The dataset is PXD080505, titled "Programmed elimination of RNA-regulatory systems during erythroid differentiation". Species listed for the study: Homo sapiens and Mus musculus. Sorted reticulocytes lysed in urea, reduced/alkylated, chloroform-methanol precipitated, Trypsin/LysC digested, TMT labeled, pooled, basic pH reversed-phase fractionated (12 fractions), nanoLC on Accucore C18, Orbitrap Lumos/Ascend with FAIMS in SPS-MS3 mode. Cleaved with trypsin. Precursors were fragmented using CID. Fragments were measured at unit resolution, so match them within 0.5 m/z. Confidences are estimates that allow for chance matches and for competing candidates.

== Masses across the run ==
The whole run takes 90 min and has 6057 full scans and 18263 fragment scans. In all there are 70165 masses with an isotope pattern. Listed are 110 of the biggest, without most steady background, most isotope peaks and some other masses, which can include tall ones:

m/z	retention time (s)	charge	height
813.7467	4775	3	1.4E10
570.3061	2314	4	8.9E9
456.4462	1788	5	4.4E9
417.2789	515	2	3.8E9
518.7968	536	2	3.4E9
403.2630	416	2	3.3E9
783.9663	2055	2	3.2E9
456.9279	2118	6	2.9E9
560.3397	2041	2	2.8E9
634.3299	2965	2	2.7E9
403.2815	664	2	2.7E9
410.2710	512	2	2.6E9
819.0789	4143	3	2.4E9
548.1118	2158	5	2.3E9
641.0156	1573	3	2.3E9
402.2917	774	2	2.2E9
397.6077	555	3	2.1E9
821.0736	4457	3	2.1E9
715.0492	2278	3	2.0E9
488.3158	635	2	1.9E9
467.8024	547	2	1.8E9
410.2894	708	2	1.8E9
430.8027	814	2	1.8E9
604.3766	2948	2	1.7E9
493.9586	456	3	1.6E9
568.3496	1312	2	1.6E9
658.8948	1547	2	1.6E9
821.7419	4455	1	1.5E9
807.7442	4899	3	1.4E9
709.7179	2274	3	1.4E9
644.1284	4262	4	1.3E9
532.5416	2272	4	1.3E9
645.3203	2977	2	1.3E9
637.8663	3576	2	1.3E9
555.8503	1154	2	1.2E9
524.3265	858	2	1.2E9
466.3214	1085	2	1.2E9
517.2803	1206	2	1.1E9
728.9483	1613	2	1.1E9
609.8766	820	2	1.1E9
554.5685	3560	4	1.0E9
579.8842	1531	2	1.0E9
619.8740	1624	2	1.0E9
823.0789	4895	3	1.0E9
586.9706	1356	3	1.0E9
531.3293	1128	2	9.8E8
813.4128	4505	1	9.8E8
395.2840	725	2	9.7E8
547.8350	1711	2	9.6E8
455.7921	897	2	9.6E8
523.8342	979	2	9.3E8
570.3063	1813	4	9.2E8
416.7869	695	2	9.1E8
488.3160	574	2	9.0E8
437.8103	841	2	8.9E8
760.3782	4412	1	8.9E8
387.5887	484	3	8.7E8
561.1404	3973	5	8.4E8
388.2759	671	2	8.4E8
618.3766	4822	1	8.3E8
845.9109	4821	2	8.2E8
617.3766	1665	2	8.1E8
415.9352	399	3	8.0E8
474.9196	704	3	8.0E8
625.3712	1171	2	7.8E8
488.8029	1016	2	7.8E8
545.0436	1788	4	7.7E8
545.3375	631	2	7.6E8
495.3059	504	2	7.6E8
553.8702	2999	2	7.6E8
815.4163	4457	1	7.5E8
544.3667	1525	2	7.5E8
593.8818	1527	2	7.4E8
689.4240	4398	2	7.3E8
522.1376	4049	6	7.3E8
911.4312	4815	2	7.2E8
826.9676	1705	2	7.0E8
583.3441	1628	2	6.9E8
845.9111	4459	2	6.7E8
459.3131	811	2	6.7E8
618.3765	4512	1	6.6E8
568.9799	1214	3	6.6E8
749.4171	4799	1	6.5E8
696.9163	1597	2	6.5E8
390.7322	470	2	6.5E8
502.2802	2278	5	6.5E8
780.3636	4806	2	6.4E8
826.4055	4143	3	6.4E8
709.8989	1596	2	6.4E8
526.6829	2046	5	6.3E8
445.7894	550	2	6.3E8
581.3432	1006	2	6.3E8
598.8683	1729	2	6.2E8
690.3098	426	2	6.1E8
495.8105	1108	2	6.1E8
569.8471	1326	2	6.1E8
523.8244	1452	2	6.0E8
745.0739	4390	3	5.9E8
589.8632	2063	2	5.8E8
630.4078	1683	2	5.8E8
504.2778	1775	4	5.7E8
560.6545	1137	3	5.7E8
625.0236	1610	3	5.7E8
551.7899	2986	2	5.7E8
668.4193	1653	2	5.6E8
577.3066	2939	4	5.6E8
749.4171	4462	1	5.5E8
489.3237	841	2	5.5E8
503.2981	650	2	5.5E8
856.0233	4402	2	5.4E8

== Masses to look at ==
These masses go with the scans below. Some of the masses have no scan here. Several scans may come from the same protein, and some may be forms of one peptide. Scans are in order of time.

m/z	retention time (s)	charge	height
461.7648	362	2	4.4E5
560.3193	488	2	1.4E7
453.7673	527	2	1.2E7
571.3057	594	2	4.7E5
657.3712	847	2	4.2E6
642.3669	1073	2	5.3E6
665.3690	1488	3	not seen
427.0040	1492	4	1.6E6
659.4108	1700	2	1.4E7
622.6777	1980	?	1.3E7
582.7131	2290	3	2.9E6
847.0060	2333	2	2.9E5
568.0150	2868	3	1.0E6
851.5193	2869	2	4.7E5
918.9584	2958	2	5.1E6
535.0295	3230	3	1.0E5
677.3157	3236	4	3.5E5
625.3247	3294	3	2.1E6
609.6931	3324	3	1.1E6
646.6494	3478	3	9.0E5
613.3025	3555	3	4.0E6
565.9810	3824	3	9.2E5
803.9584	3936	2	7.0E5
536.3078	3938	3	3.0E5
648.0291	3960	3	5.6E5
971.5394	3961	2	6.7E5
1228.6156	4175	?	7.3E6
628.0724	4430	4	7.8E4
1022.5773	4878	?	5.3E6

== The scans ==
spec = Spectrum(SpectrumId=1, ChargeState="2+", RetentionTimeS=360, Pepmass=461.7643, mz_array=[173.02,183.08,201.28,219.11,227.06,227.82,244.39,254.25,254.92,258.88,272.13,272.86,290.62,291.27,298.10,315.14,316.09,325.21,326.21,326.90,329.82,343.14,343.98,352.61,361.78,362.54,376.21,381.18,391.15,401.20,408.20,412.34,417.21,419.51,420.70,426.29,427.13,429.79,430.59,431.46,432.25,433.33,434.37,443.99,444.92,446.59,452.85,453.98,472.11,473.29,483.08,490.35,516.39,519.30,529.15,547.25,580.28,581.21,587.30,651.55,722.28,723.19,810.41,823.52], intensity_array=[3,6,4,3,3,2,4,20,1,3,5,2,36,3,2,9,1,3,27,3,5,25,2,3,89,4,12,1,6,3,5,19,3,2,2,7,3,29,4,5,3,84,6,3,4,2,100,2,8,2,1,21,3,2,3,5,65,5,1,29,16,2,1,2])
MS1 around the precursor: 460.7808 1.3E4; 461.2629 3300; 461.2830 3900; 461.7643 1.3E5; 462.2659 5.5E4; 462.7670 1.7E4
Peak annotations:
376.21 y1+
433.33 y2+
580.28 y3+
326.21 y4++
722.28 y5+
361.78 y5++
412.34 y6++
272.13 b3+
343.14 b4+
490.35 b5+
547.25 b6+
183.08 b2-H2O+
254.25 b3-H2O+
325.21 b4-H2O+
472.11 b5-H2O+
529.15 b6-H2O+
173.02 a2+
315.14 a4+
452.85 precursor-H2O++
434.37 y2+ M+1
473.29 b5-H2O+ M+1
581.21 y3+ M+1
723.19 y5+ M+1
Rank 1: VTAAM[+15.9949]GK[+229.1629] - almost certain
From: Large ribosomal subunit protein eL27 (Rpl27, P61358)

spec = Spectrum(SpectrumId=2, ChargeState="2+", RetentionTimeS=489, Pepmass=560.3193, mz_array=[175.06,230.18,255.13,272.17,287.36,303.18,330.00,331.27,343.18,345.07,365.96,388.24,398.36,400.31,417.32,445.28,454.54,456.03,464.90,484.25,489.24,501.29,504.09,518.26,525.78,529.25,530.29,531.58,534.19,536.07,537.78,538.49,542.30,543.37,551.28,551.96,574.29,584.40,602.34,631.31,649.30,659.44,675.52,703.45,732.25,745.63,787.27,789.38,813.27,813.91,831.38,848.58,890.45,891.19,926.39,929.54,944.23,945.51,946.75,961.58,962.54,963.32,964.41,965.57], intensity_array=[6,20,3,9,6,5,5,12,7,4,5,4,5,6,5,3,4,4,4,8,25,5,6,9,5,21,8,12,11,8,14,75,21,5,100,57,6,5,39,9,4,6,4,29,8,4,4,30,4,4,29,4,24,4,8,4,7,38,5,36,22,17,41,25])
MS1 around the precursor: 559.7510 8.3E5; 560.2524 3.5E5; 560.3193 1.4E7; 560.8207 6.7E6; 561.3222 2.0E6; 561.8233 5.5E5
Peak annotations:
175.06 y1+
417.32 y3+
518.26 y4+
631.31 y5+
789.38 y7+
331.27 b1+
388.24 b2+
489.24 b3+
602.34 b4+
703.45 b5+
831.38 b6+
945.51 b7+
272.17 y2-NH3+
501.29 y4-NH3+
584.40 b4-H2O+
303.18 a1+
551.28 precursor-H2O++
Rank 1: [+229.1629]-TGTLTQNR - almost certain
From: Sodium/potassium-transporting ATPase subunit alpha-1 (Atp1a1, Q8VDN2) (or a close relative)

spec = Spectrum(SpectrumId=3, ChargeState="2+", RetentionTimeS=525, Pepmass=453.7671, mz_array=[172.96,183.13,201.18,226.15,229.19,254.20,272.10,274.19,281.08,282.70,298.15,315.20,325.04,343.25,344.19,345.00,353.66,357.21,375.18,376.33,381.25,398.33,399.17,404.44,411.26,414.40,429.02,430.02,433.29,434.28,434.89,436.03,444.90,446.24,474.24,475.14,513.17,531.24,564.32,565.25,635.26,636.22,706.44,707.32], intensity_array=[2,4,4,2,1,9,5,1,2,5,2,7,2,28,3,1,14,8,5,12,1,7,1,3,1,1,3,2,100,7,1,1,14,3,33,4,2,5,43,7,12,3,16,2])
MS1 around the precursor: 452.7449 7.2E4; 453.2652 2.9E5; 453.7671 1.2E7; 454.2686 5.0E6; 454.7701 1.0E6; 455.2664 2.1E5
Against scan 1, this peptide measures about 15.99 Da lighter. Shared peaks include that scan's b3+, b4+, y1+ and y2+. Shifted by that mass, divided by the ion's charge: scan 1's b5+ to 474.24, b6+ to 531.24, y3+ to 564.32, y5+ to 706.44, y5++ to 353.66.
Peak annotations:
376.33 y1+
433.29 y2+
564.32 y3+
635.26 y4+
706.44 y5+
353.66 y5++
404.44 y6++
201.18 b2+
272.10 b3+
343.25 b4+
474.24 b5+
531.24 b6+
183.13 b2-H2O+
254.20 b3-H2O+
513.17 b6-H2O+
315.20 a4+
446.24 a5+
444.90 precursor-H2O++
434.28 y2+ M+1
475.14 b5+ M+1
565.25 y3+ M+1
636.22 y4+ M+1
707.32 y5+ M+1
Rank 1: VTAAMGK[+229.1629] - almost certain
From: Large ribosomal subunit protein eL27 (Rpl27, P61358)

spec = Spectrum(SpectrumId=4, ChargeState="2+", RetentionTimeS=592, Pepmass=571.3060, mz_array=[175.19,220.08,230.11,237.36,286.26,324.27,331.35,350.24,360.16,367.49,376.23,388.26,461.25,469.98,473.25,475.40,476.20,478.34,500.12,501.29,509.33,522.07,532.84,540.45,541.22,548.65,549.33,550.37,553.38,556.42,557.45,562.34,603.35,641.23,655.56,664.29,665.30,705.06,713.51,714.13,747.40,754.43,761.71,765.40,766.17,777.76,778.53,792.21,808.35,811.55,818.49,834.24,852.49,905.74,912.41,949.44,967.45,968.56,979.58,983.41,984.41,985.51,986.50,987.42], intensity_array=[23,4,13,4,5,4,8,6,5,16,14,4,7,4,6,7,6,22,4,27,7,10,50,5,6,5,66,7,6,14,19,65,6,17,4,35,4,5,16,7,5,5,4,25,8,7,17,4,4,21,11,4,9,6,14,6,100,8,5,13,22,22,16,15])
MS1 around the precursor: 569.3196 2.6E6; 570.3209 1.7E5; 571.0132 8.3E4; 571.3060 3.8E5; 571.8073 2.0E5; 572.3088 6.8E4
Peak annotations:
175.19 y1+
478.34 y4+
641.23 y5+
754.43 y6+
811.55 y7+
331.35 b1+
388.26 b2+
501.29 b3+
664.29 b4+
765.40 b5+
852.49 b6+
967.45 b7+
461.25 y4-NH3+
747.40 b5-H2O+
949.44 b7-H2O+
473.25 a3+
562.34 precursor-H2O++
665.30 b4+ M+1
968.56 b7+ M+1
Rank 1: [+229.1629]-TGIYTSDR - almost certain
From: Large ribosomal subunit protein mL41 (Mrpl41, Q9CQN7)

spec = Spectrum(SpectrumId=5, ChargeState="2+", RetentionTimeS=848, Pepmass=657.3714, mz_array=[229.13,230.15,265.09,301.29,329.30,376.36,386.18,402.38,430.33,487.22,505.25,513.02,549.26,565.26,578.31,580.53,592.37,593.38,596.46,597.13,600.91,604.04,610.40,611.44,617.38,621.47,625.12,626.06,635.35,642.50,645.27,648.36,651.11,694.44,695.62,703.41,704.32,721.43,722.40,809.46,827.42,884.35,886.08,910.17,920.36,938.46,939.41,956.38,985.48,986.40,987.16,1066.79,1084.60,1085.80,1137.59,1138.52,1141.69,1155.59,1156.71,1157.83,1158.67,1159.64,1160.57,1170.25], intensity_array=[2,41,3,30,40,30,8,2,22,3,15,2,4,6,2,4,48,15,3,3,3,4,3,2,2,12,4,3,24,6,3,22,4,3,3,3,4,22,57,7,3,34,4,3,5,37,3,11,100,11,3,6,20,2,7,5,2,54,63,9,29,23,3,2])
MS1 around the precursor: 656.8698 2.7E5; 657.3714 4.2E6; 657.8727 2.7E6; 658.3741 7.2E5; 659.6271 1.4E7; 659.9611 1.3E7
Peak annotations:
376.36 y1+
505.25 y2+
592.37 y3+
721.43 y4+
884.35 y5+
985.48 y6+
329.30 b1+
430.33 b2+
593.38 b3+
722.40 b4+
809.46 b5+
938.46 b6+
487.22 y2-H2O+
703.41 y4-H2O+
301.29 a1+
402.38 a2+
694.44 a4+
648.36 precursor-H2O++
939.41 b6+ M+1
986.40 y6+ M+1
Rank 1: [+229.1629]-VTYESEK[+229.1629] - almost certain
From: Intermembrane lipid transfer protein VPS13A (Vps13a, Q5H8C4)

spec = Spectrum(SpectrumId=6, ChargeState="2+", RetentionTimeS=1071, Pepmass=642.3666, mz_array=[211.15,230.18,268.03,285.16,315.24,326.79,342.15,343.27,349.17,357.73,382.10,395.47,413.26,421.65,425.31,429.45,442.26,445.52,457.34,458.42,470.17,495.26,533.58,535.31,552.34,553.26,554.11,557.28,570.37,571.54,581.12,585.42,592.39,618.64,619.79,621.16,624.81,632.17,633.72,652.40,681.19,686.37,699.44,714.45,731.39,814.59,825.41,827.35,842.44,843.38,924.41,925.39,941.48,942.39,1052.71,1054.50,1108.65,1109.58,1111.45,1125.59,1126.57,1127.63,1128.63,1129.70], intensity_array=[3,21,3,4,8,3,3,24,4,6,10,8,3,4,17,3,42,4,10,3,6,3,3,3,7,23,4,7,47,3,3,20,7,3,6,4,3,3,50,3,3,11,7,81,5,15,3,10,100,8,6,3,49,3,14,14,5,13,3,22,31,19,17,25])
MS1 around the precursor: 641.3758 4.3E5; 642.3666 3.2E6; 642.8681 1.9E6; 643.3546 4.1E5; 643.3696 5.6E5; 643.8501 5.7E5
Peak annotations:
442.26 y4+
570.37 y5+
699.44 y6+
827.35 y7+
941.48 y8+
343.27 b1+
457.34 b2+
585.42 b3+
714.45 b4+
842.44 b5+
1052.71 b7+
1109.58 b8+
425.31 y4-NH3+
552.34 y5-H2O+
553.26 y5-NH3+
924.41 y8-NH3+
825.41 b5-NH3+
315.24 a1+
429.45 a2+
557.28 a3+
686.37 a4+
633.72 precursor-H2O++
458.42 b2+ M+1
554.11 y5-NH3+ M+1
571.54 y5+ M+1
843.38 b5+ M+1
925.39 y8-NH3+ M+1
942.39 y8+ M+1
Rank 1: [+229.1629]-LNQEQPLGR - almost certain
From: Mitochondrial glutathione transporter SLC25A39 (Slc25a39, Q9D8K8)

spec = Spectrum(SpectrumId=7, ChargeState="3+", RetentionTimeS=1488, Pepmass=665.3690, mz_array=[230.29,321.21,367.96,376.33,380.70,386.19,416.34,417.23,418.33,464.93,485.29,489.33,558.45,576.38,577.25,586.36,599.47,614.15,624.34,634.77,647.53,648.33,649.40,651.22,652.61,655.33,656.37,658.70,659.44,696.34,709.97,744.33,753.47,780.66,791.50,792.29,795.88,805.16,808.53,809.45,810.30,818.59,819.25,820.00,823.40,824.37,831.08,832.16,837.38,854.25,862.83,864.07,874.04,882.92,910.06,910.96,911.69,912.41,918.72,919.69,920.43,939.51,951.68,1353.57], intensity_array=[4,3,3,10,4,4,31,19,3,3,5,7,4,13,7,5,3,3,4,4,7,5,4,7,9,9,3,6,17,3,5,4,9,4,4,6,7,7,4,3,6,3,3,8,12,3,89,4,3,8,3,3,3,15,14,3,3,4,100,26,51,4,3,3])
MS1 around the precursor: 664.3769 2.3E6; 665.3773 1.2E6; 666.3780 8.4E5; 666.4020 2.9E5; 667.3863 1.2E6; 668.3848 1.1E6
Peak annotations:
376.33 y1+
489.33 y2+
576.38 y3+
823.40 y5+
951.68 y6+
1353.57 y10+
805.16 y12++
386.19 b2+
485.29 b3+
321.21 b4++
586.36 b9++
709.97 b11++
753.47 b12++
558.45 y3-H2O+
624.34 b4-NH3+
808.53 b6-NH3+
659.44 precursor-H2O+++
577.25 y3+ M+1
824.37 y5+ M+1
Rank 1: [+229.1629]-GVVRPSMSQC[+57.0215]SSLK[+229.1629] - almost certain
From: IQ motif and SEC7 domain-containing protein 1 (Iqsec1, Q8R0S2)

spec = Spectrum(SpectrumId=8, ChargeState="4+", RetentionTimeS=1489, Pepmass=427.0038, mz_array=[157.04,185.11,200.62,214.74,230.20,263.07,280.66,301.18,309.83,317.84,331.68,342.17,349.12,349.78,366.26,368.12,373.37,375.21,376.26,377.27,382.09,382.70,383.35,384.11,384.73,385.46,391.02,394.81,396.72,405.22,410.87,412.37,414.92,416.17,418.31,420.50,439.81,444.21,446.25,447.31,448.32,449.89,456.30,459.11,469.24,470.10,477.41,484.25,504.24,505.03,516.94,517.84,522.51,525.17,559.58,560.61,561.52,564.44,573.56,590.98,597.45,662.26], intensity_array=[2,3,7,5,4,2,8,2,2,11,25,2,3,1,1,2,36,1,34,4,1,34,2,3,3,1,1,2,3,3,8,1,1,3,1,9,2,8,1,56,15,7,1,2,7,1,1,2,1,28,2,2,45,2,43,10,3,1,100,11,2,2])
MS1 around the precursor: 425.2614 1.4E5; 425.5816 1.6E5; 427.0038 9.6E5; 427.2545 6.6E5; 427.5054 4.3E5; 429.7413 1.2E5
Peak annotations:
376.26 y1+
447.31 y2+
280.66 y3++
522.51 y7++
590.98 y8++
331.68 b4++
405.22 b5++
469.24 b6++
505.03 b7++
573.56 b8++
382.70 b8+++
420.50 b9+++
377.27 y1+ M+1
448.32 y2+ M+1
Rank 1: [+229.1629]-TPPHFQAHLAK[+229.1629] - almost certain
From: Kinesin-like protein KIF15 (Kif15, Q6P9L6)

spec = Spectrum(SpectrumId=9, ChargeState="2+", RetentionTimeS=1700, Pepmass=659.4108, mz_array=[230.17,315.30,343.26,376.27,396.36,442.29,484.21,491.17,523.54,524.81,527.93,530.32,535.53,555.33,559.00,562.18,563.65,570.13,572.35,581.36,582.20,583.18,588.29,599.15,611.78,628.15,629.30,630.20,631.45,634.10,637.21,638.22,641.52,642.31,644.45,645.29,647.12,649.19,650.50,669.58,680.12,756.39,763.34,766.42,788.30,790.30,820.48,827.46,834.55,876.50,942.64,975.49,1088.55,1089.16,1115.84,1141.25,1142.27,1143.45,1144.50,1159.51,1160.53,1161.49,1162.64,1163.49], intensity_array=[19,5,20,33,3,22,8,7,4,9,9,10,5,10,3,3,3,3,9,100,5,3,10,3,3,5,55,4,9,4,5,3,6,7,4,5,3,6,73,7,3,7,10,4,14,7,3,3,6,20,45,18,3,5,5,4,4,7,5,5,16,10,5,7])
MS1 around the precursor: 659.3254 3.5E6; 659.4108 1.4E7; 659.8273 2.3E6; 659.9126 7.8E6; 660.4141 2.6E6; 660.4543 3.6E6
Peak annotations:
376.27 y1+
491.17 y2+
562.18 y3+
763.34 y5+
876.50 y6+
975.49 y7+
343.26 b1+
442.29 b2+
555.33 b3+
756.39 b5+
827.46 b6+
942.64 b7+
315.30 a1+
650.50 precursor-H2O++
Rank 1: [+229.1629]-IVLNSADK[+229.1629] - almost certain
From: Kinesin-like protein KIF15 (Kif15, Q6P9L6)

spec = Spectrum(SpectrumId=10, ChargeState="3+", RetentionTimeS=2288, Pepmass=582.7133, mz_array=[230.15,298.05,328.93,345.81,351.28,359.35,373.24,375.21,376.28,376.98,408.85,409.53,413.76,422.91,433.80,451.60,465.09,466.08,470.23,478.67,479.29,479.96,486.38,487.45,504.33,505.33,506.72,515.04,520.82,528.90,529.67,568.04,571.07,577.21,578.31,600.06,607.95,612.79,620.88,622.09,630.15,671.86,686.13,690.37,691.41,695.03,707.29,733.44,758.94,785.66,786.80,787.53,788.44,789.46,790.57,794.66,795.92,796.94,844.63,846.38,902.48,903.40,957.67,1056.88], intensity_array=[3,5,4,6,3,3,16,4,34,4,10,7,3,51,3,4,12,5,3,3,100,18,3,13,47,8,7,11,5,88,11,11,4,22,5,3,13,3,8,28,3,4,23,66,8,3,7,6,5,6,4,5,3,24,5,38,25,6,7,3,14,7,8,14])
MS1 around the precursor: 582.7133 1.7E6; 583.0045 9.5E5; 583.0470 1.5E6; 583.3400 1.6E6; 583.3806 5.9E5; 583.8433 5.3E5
Peak annotations:
376.28 y1+
504.33 y2+
690.37 y3+
789.46 y4+
902.48 y5+
373.24 b3++
844.63 b4+
422.91 b4++
957.67 b5+
479.29 b5++
528.90 b6++
622.09 b7++
686.13 b8++
505.33 y2+ M+1
691.41 y3+ M+1
790.57 y4+ M+1
903.40 y5+ M+1
Rank 1: [+229.1629]-K[+229.1629]GTVLVWQK[+229.1629] - almost certain
From: Probable tRNA(His) guanylyltransferase (Thg1l, Q9CY52)

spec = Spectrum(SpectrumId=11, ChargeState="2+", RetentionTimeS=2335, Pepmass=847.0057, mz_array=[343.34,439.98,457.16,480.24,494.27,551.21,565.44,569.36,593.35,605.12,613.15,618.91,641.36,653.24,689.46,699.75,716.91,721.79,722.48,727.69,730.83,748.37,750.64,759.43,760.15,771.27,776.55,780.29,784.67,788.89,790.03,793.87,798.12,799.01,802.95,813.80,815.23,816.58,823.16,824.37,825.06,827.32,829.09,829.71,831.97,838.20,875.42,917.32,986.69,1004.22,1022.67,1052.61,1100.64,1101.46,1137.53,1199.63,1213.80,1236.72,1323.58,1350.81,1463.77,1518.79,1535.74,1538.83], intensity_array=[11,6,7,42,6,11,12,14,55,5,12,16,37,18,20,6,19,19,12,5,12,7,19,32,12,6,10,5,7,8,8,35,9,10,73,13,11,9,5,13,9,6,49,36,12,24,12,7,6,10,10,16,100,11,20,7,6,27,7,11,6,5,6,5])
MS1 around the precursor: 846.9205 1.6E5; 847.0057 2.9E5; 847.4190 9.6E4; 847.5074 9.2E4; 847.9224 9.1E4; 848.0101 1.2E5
Peak annotations:
689.46 y4+
776.55 y5+
1100.64 y9+
1213.80 y10+
1350.81 y11+
343.34 b1+
480.24 b2+
593.35 b3+
917.32 b7+
759.43 y5-NH3+
565.44 a3+
551.21 y9++ or b9++
838.20 precursor-H2O++
1101.46 y9+ M+1
Rank 1: [+229.1629]-IHIPGGLSPESK[+229.1629] - almost certain
From: Selenocysteine-specific elongation factor (Eefsec, Q9JHW4)

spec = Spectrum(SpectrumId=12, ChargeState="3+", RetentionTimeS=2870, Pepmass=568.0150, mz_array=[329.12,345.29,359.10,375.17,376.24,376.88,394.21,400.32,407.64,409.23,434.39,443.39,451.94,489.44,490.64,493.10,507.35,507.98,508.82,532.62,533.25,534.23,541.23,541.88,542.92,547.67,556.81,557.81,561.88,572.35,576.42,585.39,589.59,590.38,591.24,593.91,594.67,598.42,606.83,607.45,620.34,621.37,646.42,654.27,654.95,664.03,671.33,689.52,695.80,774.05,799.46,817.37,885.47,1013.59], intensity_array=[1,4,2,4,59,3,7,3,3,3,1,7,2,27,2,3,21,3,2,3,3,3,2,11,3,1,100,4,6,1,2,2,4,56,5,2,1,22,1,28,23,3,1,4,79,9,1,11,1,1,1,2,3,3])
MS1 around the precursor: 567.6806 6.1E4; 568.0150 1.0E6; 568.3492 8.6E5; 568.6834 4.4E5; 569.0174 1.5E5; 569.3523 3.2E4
Peak annotations:
376.24 y1+
489.44 y2+
590.38 y3+
689.52 y4+
345.29 y4++
409.23 y5++
541.88 y8++
620.34 b3+
407.64 b5++
885.47 b6+
443.39 b6++
1013.59 b7+
507.35 b7++
556.81 b8++
607.45 b9++
664.03 b10++
598.42 b9-H2O++
654.95 b10-H2O++
490.64 y2+ M+1
591.24 y3+ M+1
621.37 b3+ M+1
Rank 1: [+229.1629]-VYQPPAQVTLK[+229.1629] - almost certain
From: Intercellular adhesion molecule 2 (Icam2, P35330)

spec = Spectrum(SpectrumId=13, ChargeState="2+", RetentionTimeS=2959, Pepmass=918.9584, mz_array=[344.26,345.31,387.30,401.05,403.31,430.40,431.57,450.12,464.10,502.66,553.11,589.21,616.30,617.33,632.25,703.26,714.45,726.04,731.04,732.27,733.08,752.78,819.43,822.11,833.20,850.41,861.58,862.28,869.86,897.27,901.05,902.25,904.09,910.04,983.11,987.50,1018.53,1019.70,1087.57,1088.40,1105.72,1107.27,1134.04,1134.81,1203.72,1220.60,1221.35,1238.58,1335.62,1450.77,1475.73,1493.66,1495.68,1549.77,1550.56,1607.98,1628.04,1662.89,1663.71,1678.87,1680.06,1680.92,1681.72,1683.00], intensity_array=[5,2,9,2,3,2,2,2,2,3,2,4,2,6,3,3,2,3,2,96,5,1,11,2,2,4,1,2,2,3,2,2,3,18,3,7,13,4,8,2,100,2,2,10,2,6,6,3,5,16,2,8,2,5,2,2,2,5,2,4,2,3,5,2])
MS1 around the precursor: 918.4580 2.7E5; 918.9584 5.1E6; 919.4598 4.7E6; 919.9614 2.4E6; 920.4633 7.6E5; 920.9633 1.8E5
Peak annotations:
387.30 y3+
703.26 y6+
850.41 y7+
1018.53 y9+
1105.72 y10+
1220.60 y11+
1493.66 y13+
344.26 b1+
617.33 b3+
732.27 b4+
819.43 b5+
987.50 b7+
1335.62 b10+
1450.77 b11+
1549.77 b12+
1662.89 b13+
1087.57 y10-H2O+
1475.73 y13-H2O+
403.31 a2+
589.21 a3+
910.04 precursor-H2O++
733.08 b4+ M+1
1019.70 y9+ M+1
1088.40 y10-H2O+ M+1
1663.71 b13+ M+1
Rank 1: [+229.1629]-NSWDSPAFSNDVIR - almost certain
From: IQ motif and SEC7 domain-containing protein 1 (Iqsec1, Q8R0S2)

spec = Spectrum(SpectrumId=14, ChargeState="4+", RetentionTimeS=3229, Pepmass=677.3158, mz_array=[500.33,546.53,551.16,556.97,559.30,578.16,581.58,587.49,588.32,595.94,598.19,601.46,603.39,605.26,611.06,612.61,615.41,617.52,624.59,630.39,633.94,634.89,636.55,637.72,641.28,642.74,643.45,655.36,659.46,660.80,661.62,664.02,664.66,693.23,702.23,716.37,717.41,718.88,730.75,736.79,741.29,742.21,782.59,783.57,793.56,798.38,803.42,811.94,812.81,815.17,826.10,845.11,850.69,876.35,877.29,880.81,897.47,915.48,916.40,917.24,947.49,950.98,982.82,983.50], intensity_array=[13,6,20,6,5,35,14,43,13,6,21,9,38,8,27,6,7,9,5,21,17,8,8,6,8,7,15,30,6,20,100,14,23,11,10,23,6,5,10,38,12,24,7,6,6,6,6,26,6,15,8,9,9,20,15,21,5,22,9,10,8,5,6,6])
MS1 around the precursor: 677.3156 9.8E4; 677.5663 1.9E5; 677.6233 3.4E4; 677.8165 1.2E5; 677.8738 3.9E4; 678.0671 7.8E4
Peak annotations:
603.39 y6+
716.37 y7+
876.35 y8+
947.49 y9+
655.36 y18+++
559.30 b3+
630.39 b4+
811.94 b13++
717.41 y7+ M+1
Rank 1: [+229.1629]-VVMALGDYM[+15.9949]GASC[+57.0215]HAC[+57.0215]IGGTNVR with a sodium ion in place of a proton (+21.982 Da) (unlocalised) - highly likely
From: Eukaryotic initiation factor 4A-I (Eif4a1, P60843)

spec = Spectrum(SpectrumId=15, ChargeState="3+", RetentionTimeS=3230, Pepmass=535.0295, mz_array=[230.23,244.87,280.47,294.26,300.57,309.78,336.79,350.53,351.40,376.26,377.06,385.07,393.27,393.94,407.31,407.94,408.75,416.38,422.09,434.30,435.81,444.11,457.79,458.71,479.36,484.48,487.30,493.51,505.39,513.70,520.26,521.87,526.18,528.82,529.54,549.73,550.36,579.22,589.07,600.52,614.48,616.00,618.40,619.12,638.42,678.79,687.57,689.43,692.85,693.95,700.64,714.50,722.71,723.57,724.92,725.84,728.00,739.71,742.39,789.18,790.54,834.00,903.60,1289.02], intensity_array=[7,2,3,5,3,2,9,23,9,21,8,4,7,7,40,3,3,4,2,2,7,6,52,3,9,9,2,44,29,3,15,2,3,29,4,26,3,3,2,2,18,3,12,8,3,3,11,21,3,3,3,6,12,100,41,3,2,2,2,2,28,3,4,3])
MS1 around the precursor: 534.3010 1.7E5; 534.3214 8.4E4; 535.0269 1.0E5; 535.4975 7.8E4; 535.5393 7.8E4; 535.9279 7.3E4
Peak annotations:
376.26 y1+
505.39 y2+
618.40 y3+
309.78 y3++
689.43 y4+
790.54 y5+
903.60 y6+
294.26 b1++
700.64 b2+
407.31 b3++
457.79 b4++
493.51 b5++
549.73 b6++
614.48 b7++
487.30 y2-H2O+
484.48 b5-H2O++
377.06 y1+ M+1
Rank 1: [+229.1629]-K[+229.1629]LLTALEK[+229.1629] - highly likely
From: Antiviral innate immune response effector IFIT1 (Ifit1, Q64282) (or a close relative)

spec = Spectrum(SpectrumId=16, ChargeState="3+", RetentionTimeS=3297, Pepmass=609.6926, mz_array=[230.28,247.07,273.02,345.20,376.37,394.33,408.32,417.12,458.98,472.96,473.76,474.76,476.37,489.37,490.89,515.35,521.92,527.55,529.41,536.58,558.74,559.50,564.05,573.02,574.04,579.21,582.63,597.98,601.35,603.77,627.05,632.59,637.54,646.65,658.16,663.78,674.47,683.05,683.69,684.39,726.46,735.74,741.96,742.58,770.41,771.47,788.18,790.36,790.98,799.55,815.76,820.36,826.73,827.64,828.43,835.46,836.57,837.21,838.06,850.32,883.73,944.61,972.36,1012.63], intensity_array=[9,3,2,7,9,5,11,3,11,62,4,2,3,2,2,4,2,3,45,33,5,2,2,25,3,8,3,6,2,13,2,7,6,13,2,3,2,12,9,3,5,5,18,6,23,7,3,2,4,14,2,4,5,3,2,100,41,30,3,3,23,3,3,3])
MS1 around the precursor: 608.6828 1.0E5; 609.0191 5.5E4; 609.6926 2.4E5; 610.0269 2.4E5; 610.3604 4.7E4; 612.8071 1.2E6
Peak annotations:
376.37 y1+
536.58 y2+
683.69 y3+
770.41 y4+
883.73 y5+
1012.63 y6+
741.96 y8++
345.20 b1+
815.76 b3+
408.32 b3++
944.61 b4+
472.96 b4++
529.41 b5++
573.02 b6++
646.65 b7++
726.46 b8++
603.77 precursor-H2O+++
771.47 y4+ M+1
Rank 1: [+229.1629]-DK[+229.1629]LELSFC[+57.0215]K[+229.1629] - almost certain
From: N-myc-interactor (Nmi, O35309)

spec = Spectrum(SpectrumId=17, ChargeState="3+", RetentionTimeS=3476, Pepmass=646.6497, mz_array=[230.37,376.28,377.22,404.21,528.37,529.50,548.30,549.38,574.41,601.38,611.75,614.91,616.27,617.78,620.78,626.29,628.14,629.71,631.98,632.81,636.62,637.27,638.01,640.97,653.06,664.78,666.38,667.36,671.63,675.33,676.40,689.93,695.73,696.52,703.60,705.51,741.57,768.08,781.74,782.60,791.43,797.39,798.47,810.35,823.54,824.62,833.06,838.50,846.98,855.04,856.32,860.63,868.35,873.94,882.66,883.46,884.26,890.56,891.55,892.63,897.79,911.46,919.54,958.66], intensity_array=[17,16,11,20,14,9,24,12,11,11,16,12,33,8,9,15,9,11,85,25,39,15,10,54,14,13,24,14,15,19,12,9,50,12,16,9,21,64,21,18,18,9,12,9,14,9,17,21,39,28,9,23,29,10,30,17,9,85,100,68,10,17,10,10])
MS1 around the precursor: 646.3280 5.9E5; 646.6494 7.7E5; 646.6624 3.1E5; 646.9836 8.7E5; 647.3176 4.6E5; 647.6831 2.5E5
Peak annotations:
404.21 y4+
631.98 y11++
741.57 y13++
528.37 b3+
675.33 b4+
768.08 b11++
846.98 b13++
882.66 b14++
637.27 y6-NH3+
891.55 b6-H2O+
640.97 precursor-H2O+++
892.63 b6-H2O+ M+1
Rank 1: [+229.1629]-NIAFFSTNC[+57.0215]VEGTAR, carrying a sodium ion in place of a proton (+21.982 Da) at an undetermined site - less likely
From: Sodium/potassium-transporting ATPase subunit alpha-1 (Atp1a1, Q8VDN2), if the peptide is right

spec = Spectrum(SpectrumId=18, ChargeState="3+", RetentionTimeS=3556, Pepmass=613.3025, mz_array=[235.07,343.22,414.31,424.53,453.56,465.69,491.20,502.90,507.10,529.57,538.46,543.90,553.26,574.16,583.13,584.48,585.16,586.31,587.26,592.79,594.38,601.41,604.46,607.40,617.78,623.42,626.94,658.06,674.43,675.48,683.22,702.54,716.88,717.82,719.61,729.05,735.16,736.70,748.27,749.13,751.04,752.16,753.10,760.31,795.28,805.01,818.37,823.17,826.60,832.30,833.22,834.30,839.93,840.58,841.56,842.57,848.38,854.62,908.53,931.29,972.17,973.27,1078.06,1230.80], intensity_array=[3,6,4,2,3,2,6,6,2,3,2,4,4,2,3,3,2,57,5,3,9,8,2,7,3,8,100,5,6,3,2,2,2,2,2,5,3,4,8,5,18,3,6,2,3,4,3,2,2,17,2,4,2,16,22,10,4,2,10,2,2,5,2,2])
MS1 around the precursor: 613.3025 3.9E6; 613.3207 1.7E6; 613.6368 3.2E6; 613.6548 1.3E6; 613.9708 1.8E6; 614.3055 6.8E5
Peak annotations:
623.42 y4+
626.94 y9++
748.27 y12++
343.22 b1+
414.31 b2+
586.31 b4+
848.38 b6+
543.90 b8++
751.04 b11++
832.30 b12++
587.26 b4+ M+1
Rank 1: [+229.1629]-IAGDYVSEEVWYR with a sodium ion in place of a proton (+21.982 Da); the site is not settled - highly likely
From: AP-2 complex subunit alpha-1 (Ap2a1, P17426) (or a close relative)

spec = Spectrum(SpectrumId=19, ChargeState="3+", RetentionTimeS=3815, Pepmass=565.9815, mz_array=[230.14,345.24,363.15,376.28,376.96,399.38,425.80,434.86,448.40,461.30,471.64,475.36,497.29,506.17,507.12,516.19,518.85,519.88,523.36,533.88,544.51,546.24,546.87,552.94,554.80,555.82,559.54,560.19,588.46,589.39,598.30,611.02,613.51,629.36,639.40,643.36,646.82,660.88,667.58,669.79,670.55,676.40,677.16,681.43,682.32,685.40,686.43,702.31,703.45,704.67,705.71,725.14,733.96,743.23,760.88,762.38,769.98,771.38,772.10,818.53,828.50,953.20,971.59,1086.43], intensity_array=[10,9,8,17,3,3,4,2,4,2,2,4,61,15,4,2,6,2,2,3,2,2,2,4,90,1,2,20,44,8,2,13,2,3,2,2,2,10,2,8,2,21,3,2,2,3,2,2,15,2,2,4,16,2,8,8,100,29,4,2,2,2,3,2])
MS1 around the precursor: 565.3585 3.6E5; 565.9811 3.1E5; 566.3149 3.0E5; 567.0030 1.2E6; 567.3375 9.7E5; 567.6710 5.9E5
Peak annotations:
376.28 y1+
475.36 y2+
588.46 y3+
676.40 y10++
345.24 b1+
629.36 b4+
971.59 b7+
554.80 b8++
660.88 b10++
560.19 precursor-H2O+++
589.39 y3+ M+1
Rank 1: [+229.1629]-DGNINIDDLVK[+229.1629] and a sodium ion in place of a proton (+21.982 Da), position not fixed by the fragments - highly likely
From: Mitochondrial proton/calcium exchanger protein (Letm1, Q9Z2I0)

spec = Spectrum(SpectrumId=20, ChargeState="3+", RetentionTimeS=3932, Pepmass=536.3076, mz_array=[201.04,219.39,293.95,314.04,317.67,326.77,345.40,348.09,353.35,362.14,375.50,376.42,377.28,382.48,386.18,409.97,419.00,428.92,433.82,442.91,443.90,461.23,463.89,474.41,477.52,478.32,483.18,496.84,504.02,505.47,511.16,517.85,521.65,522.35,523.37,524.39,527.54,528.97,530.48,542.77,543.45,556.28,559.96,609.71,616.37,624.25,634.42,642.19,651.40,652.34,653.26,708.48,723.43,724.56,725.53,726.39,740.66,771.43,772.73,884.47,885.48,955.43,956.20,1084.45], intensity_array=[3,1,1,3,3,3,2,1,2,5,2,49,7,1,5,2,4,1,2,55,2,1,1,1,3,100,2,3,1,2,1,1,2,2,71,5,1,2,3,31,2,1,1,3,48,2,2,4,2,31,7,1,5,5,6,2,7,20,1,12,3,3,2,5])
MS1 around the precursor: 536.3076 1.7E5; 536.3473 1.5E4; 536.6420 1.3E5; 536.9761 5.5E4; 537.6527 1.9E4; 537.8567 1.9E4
Peak annotations:
376.42 y1+
523.37 y2+
652.34 y3+
326.77 y3++
723.43 y4+
419.00 y5++
771.43 b5+
386.18 b5++
884.47 b6+
442.91 b6++
955.43 b7+
478.32 b7++
1084.45 b8+
542.77 b8++
616.37 b9++
634.42 y3-H2O+
524.39 y2+ M+1
653.26 y3+ M+1
885.48 b6+ M+1
Rank 1: [+229.1629]-DPSLELAEFK[+229.1629] - almost certain
From: Intermembrane lipid transfer protein VPS13A (Vps13a, Q5H8C4)

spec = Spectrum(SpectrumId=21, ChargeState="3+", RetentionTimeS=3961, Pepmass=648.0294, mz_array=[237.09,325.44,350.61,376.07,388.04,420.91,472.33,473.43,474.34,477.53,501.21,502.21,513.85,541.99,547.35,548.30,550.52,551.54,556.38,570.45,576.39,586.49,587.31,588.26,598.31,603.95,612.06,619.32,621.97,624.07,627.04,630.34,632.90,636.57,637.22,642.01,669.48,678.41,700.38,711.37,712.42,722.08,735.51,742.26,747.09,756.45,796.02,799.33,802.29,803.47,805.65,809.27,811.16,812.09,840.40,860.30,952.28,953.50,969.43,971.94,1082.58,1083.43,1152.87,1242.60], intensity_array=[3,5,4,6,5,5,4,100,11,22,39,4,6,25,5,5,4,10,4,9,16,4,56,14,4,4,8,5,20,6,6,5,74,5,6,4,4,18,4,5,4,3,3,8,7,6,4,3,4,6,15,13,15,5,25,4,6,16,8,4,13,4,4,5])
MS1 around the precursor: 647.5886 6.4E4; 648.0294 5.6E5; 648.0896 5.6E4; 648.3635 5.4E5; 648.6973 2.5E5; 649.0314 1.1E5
Peak annotations:
473.43 y2+
237.09 y2++
587.31 y3+
700.38 y4+
551.54 y7++
799.33 y12++
501.21 b3+
598.31 b4+
711.37 b5+
840.40 b6+
953.50 b7+
477.53 b7++
1082.58 b8+
541.99 b8++
1242.60 b9+
621.97 b9++
678.41 b10++
735.51 b11++
474.34 y2+ M+1
502.21 b3+ M+1
588.26 y3+ M+1
1083.43 b8+ M+1
Rank 1: [+229.1629]-DGVPLEIEC[+57.0215]INPK[+229.1629] - almost certain
From: Copine-2 (Cpne2, P59108)

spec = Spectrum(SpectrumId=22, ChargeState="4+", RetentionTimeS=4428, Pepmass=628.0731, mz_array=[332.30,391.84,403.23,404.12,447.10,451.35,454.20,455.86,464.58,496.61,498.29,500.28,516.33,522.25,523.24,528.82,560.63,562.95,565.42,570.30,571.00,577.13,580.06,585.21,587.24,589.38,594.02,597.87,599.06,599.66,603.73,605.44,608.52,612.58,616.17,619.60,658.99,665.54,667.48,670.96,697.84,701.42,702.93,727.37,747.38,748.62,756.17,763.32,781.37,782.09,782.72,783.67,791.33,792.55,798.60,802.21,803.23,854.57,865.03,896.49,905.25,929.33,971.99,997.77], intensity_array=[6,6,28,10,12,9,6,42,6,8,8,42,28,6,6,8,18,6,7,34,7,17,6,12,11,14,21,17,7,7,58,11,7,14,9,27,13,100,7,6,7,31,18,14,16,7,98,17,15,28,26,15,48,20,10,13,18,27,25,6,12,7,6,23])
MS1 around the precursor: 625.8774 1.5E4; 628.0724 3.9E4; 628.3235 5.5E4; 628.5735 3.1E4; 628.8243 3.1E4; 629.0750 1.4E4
Peak annotations:
403.23 y3+
516.33 y4+
587.24 y5+
701.42 y6+
670.96 y11++
727.37 y12++
756.17 y13++
791.33 y14++
865.03 y15++
577.13 y15+++
565.42 b3+
781.37 b5+
500.28 b7++
665.54 b10++
854.57 b13++
905.25 b14++
997.77 b16++
763.32 b5-H2O+
404.12 y3+ M+1
Rank 1: [+229.1629]-YATDTFAGLC[+57.0215]HQLTNALVER - almost certain
From: COP9 signalosome complex subunit 3 (Cops3, O88543)

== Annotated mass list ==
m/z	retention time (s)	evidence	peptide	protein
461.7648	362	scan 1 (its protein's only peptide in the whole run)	VTAAM[+15.9949]GK[+229.1629]	Rpl27 (rests on one peptide)
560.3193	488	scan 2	[+229.1629]-TGTLTQNR	Atp1a1 (or a close relative)
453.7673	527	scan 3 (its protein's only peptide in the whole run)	VTAAMGK[+229.1629]	Rpl27 (rests on one peptide)
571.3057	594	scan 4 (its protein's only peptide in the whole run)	[+229.1629]-TGIYTSDR	Mrpl41 (rests on one peptide)
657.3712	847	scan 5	[+229.1629]-VTYESEK[+229.1629]	Vps13a
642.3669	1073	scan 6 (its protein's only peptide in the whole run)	[+229.1629]-LNQEQPLGR	Slc25a39 (rests on one peptide)
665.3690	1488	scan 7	[+229.1629]-GVVRPSMSQC[+57.0215]SSLK[+229.1629]	Iqsec1
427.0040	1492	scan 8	[+229.1629]-TPPHFQAHLAK[+229.1629]	Kif15
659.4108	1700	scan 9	[+229.1629]-IVLNSADK[+229.1629]	Kif15
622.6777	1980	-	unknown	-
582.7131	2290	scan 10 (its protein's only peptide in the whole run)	[+229.1629]-K[+229.1629]GTVLVWQK[+229.1629]	Thg1l (rests on one peptide)
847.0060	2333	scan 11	[+229.1629]-IHIPGGLSPESK[+229.1629]	Eefsec
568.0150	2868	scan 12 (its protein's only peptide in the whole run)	[+229.1629]-VYQPPAQVTLK[+229.1629]	Icam2 (rests on one peptide)
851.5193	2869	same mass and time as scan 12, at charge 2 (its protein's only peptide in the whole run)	[+229.1629]-VYQPPAQVTLK[+229.1629]	Icam2 (rests on one peptide)
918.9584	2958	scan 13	[+229.1629]-NSWDSPAFSNDVIR	Iqsec1
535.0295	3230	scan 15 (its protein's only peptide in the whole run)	[+229.1629]-K[+229.1629]LLTALEK[+229.1629]	Ifit1 (or a close relative) (rests on one peptide)
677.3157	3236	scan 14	[+229.1629]-VVMALGDYM[+15.9949]GASC[+57.0215]HAC[+57.0215]IGGTNVR and a sodium ion in place of a proton (+21.982 Da), position not fixed by the fragments	Eif4a1
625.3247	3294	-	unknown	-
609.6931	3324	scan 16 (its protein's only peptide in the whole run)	[+229.1629]-DK[+229.1629]LELSFC[+57.0215]K[+229.1629]	Nmi (rests on one peptide)
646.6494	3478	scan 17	[+229.1629]-NIAFFSTNC[+57.0215]VEGTAR with a sodium ion in place of a proton (+21.982 Da) (unlocalised) (only a guess)	Atp1a1, if the peptide is right
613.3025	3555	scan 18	[+229.1629]-IAGDYVSEEVWYR + a sodium ion in place of a proton (+21.982 Da) (site open)	Ap2a1 (or a close relative)
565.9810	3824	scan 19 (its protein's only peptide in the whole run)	[+229.1629]-DGNINIDDLVK[+229.1629] plus a sodium ion in place of a proton (+21.982 Da), site not determined	Letm1 (rests on one peptide)
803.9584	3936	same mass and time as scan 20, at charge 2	[+229.1629]-DPSLELAEFK[+229.1629]	Vps13a
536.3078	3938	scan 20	[+229.1629]-DPSLELAEFK[+229.1629]	Vps13a
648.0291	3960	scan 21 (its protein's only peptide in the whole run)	[+229.1629]-DGVPLEIEC[+57.0215]INPK[+229.1629]	Cpne2 (rests on one peptide)
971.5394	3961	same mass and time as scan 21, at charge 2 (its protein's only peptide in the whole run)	[+229.1629]-DGVPLEIEC[+57.0215]INPK[+229.1629]	Cpne2 (rests on one peptide)
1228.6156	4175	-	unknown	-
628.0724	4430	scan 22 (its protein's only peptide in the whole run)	[+229.1629]-YATDTFAGLC[+57.0215]HQLTNALVER	Cops3 (rests on one peptide)
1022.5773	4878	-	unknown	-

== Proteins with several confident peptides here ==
- Scans 5 and 20: 2 peptides of Intermembrane lipid transfer protein VPS13A (Vps13a, Q5H8C4). These scans cover residues 1416-1425 and 2503-2509 of its 3166 residues.
- Scans 7 and 13: 2 peptides of IQ motif and SEC7 domain-containing protein 1 (Iqsec1, Q8R0S2). These scans cover residues 509-522 and 879-892 of its 961 residues.
- Scans 8 and 9: 2 peptides of Kinesin-like protein KIF15 (Kif15, Q6P9L6). These scans cover residues 805-812 and 1144-1154 of its 1387 residues.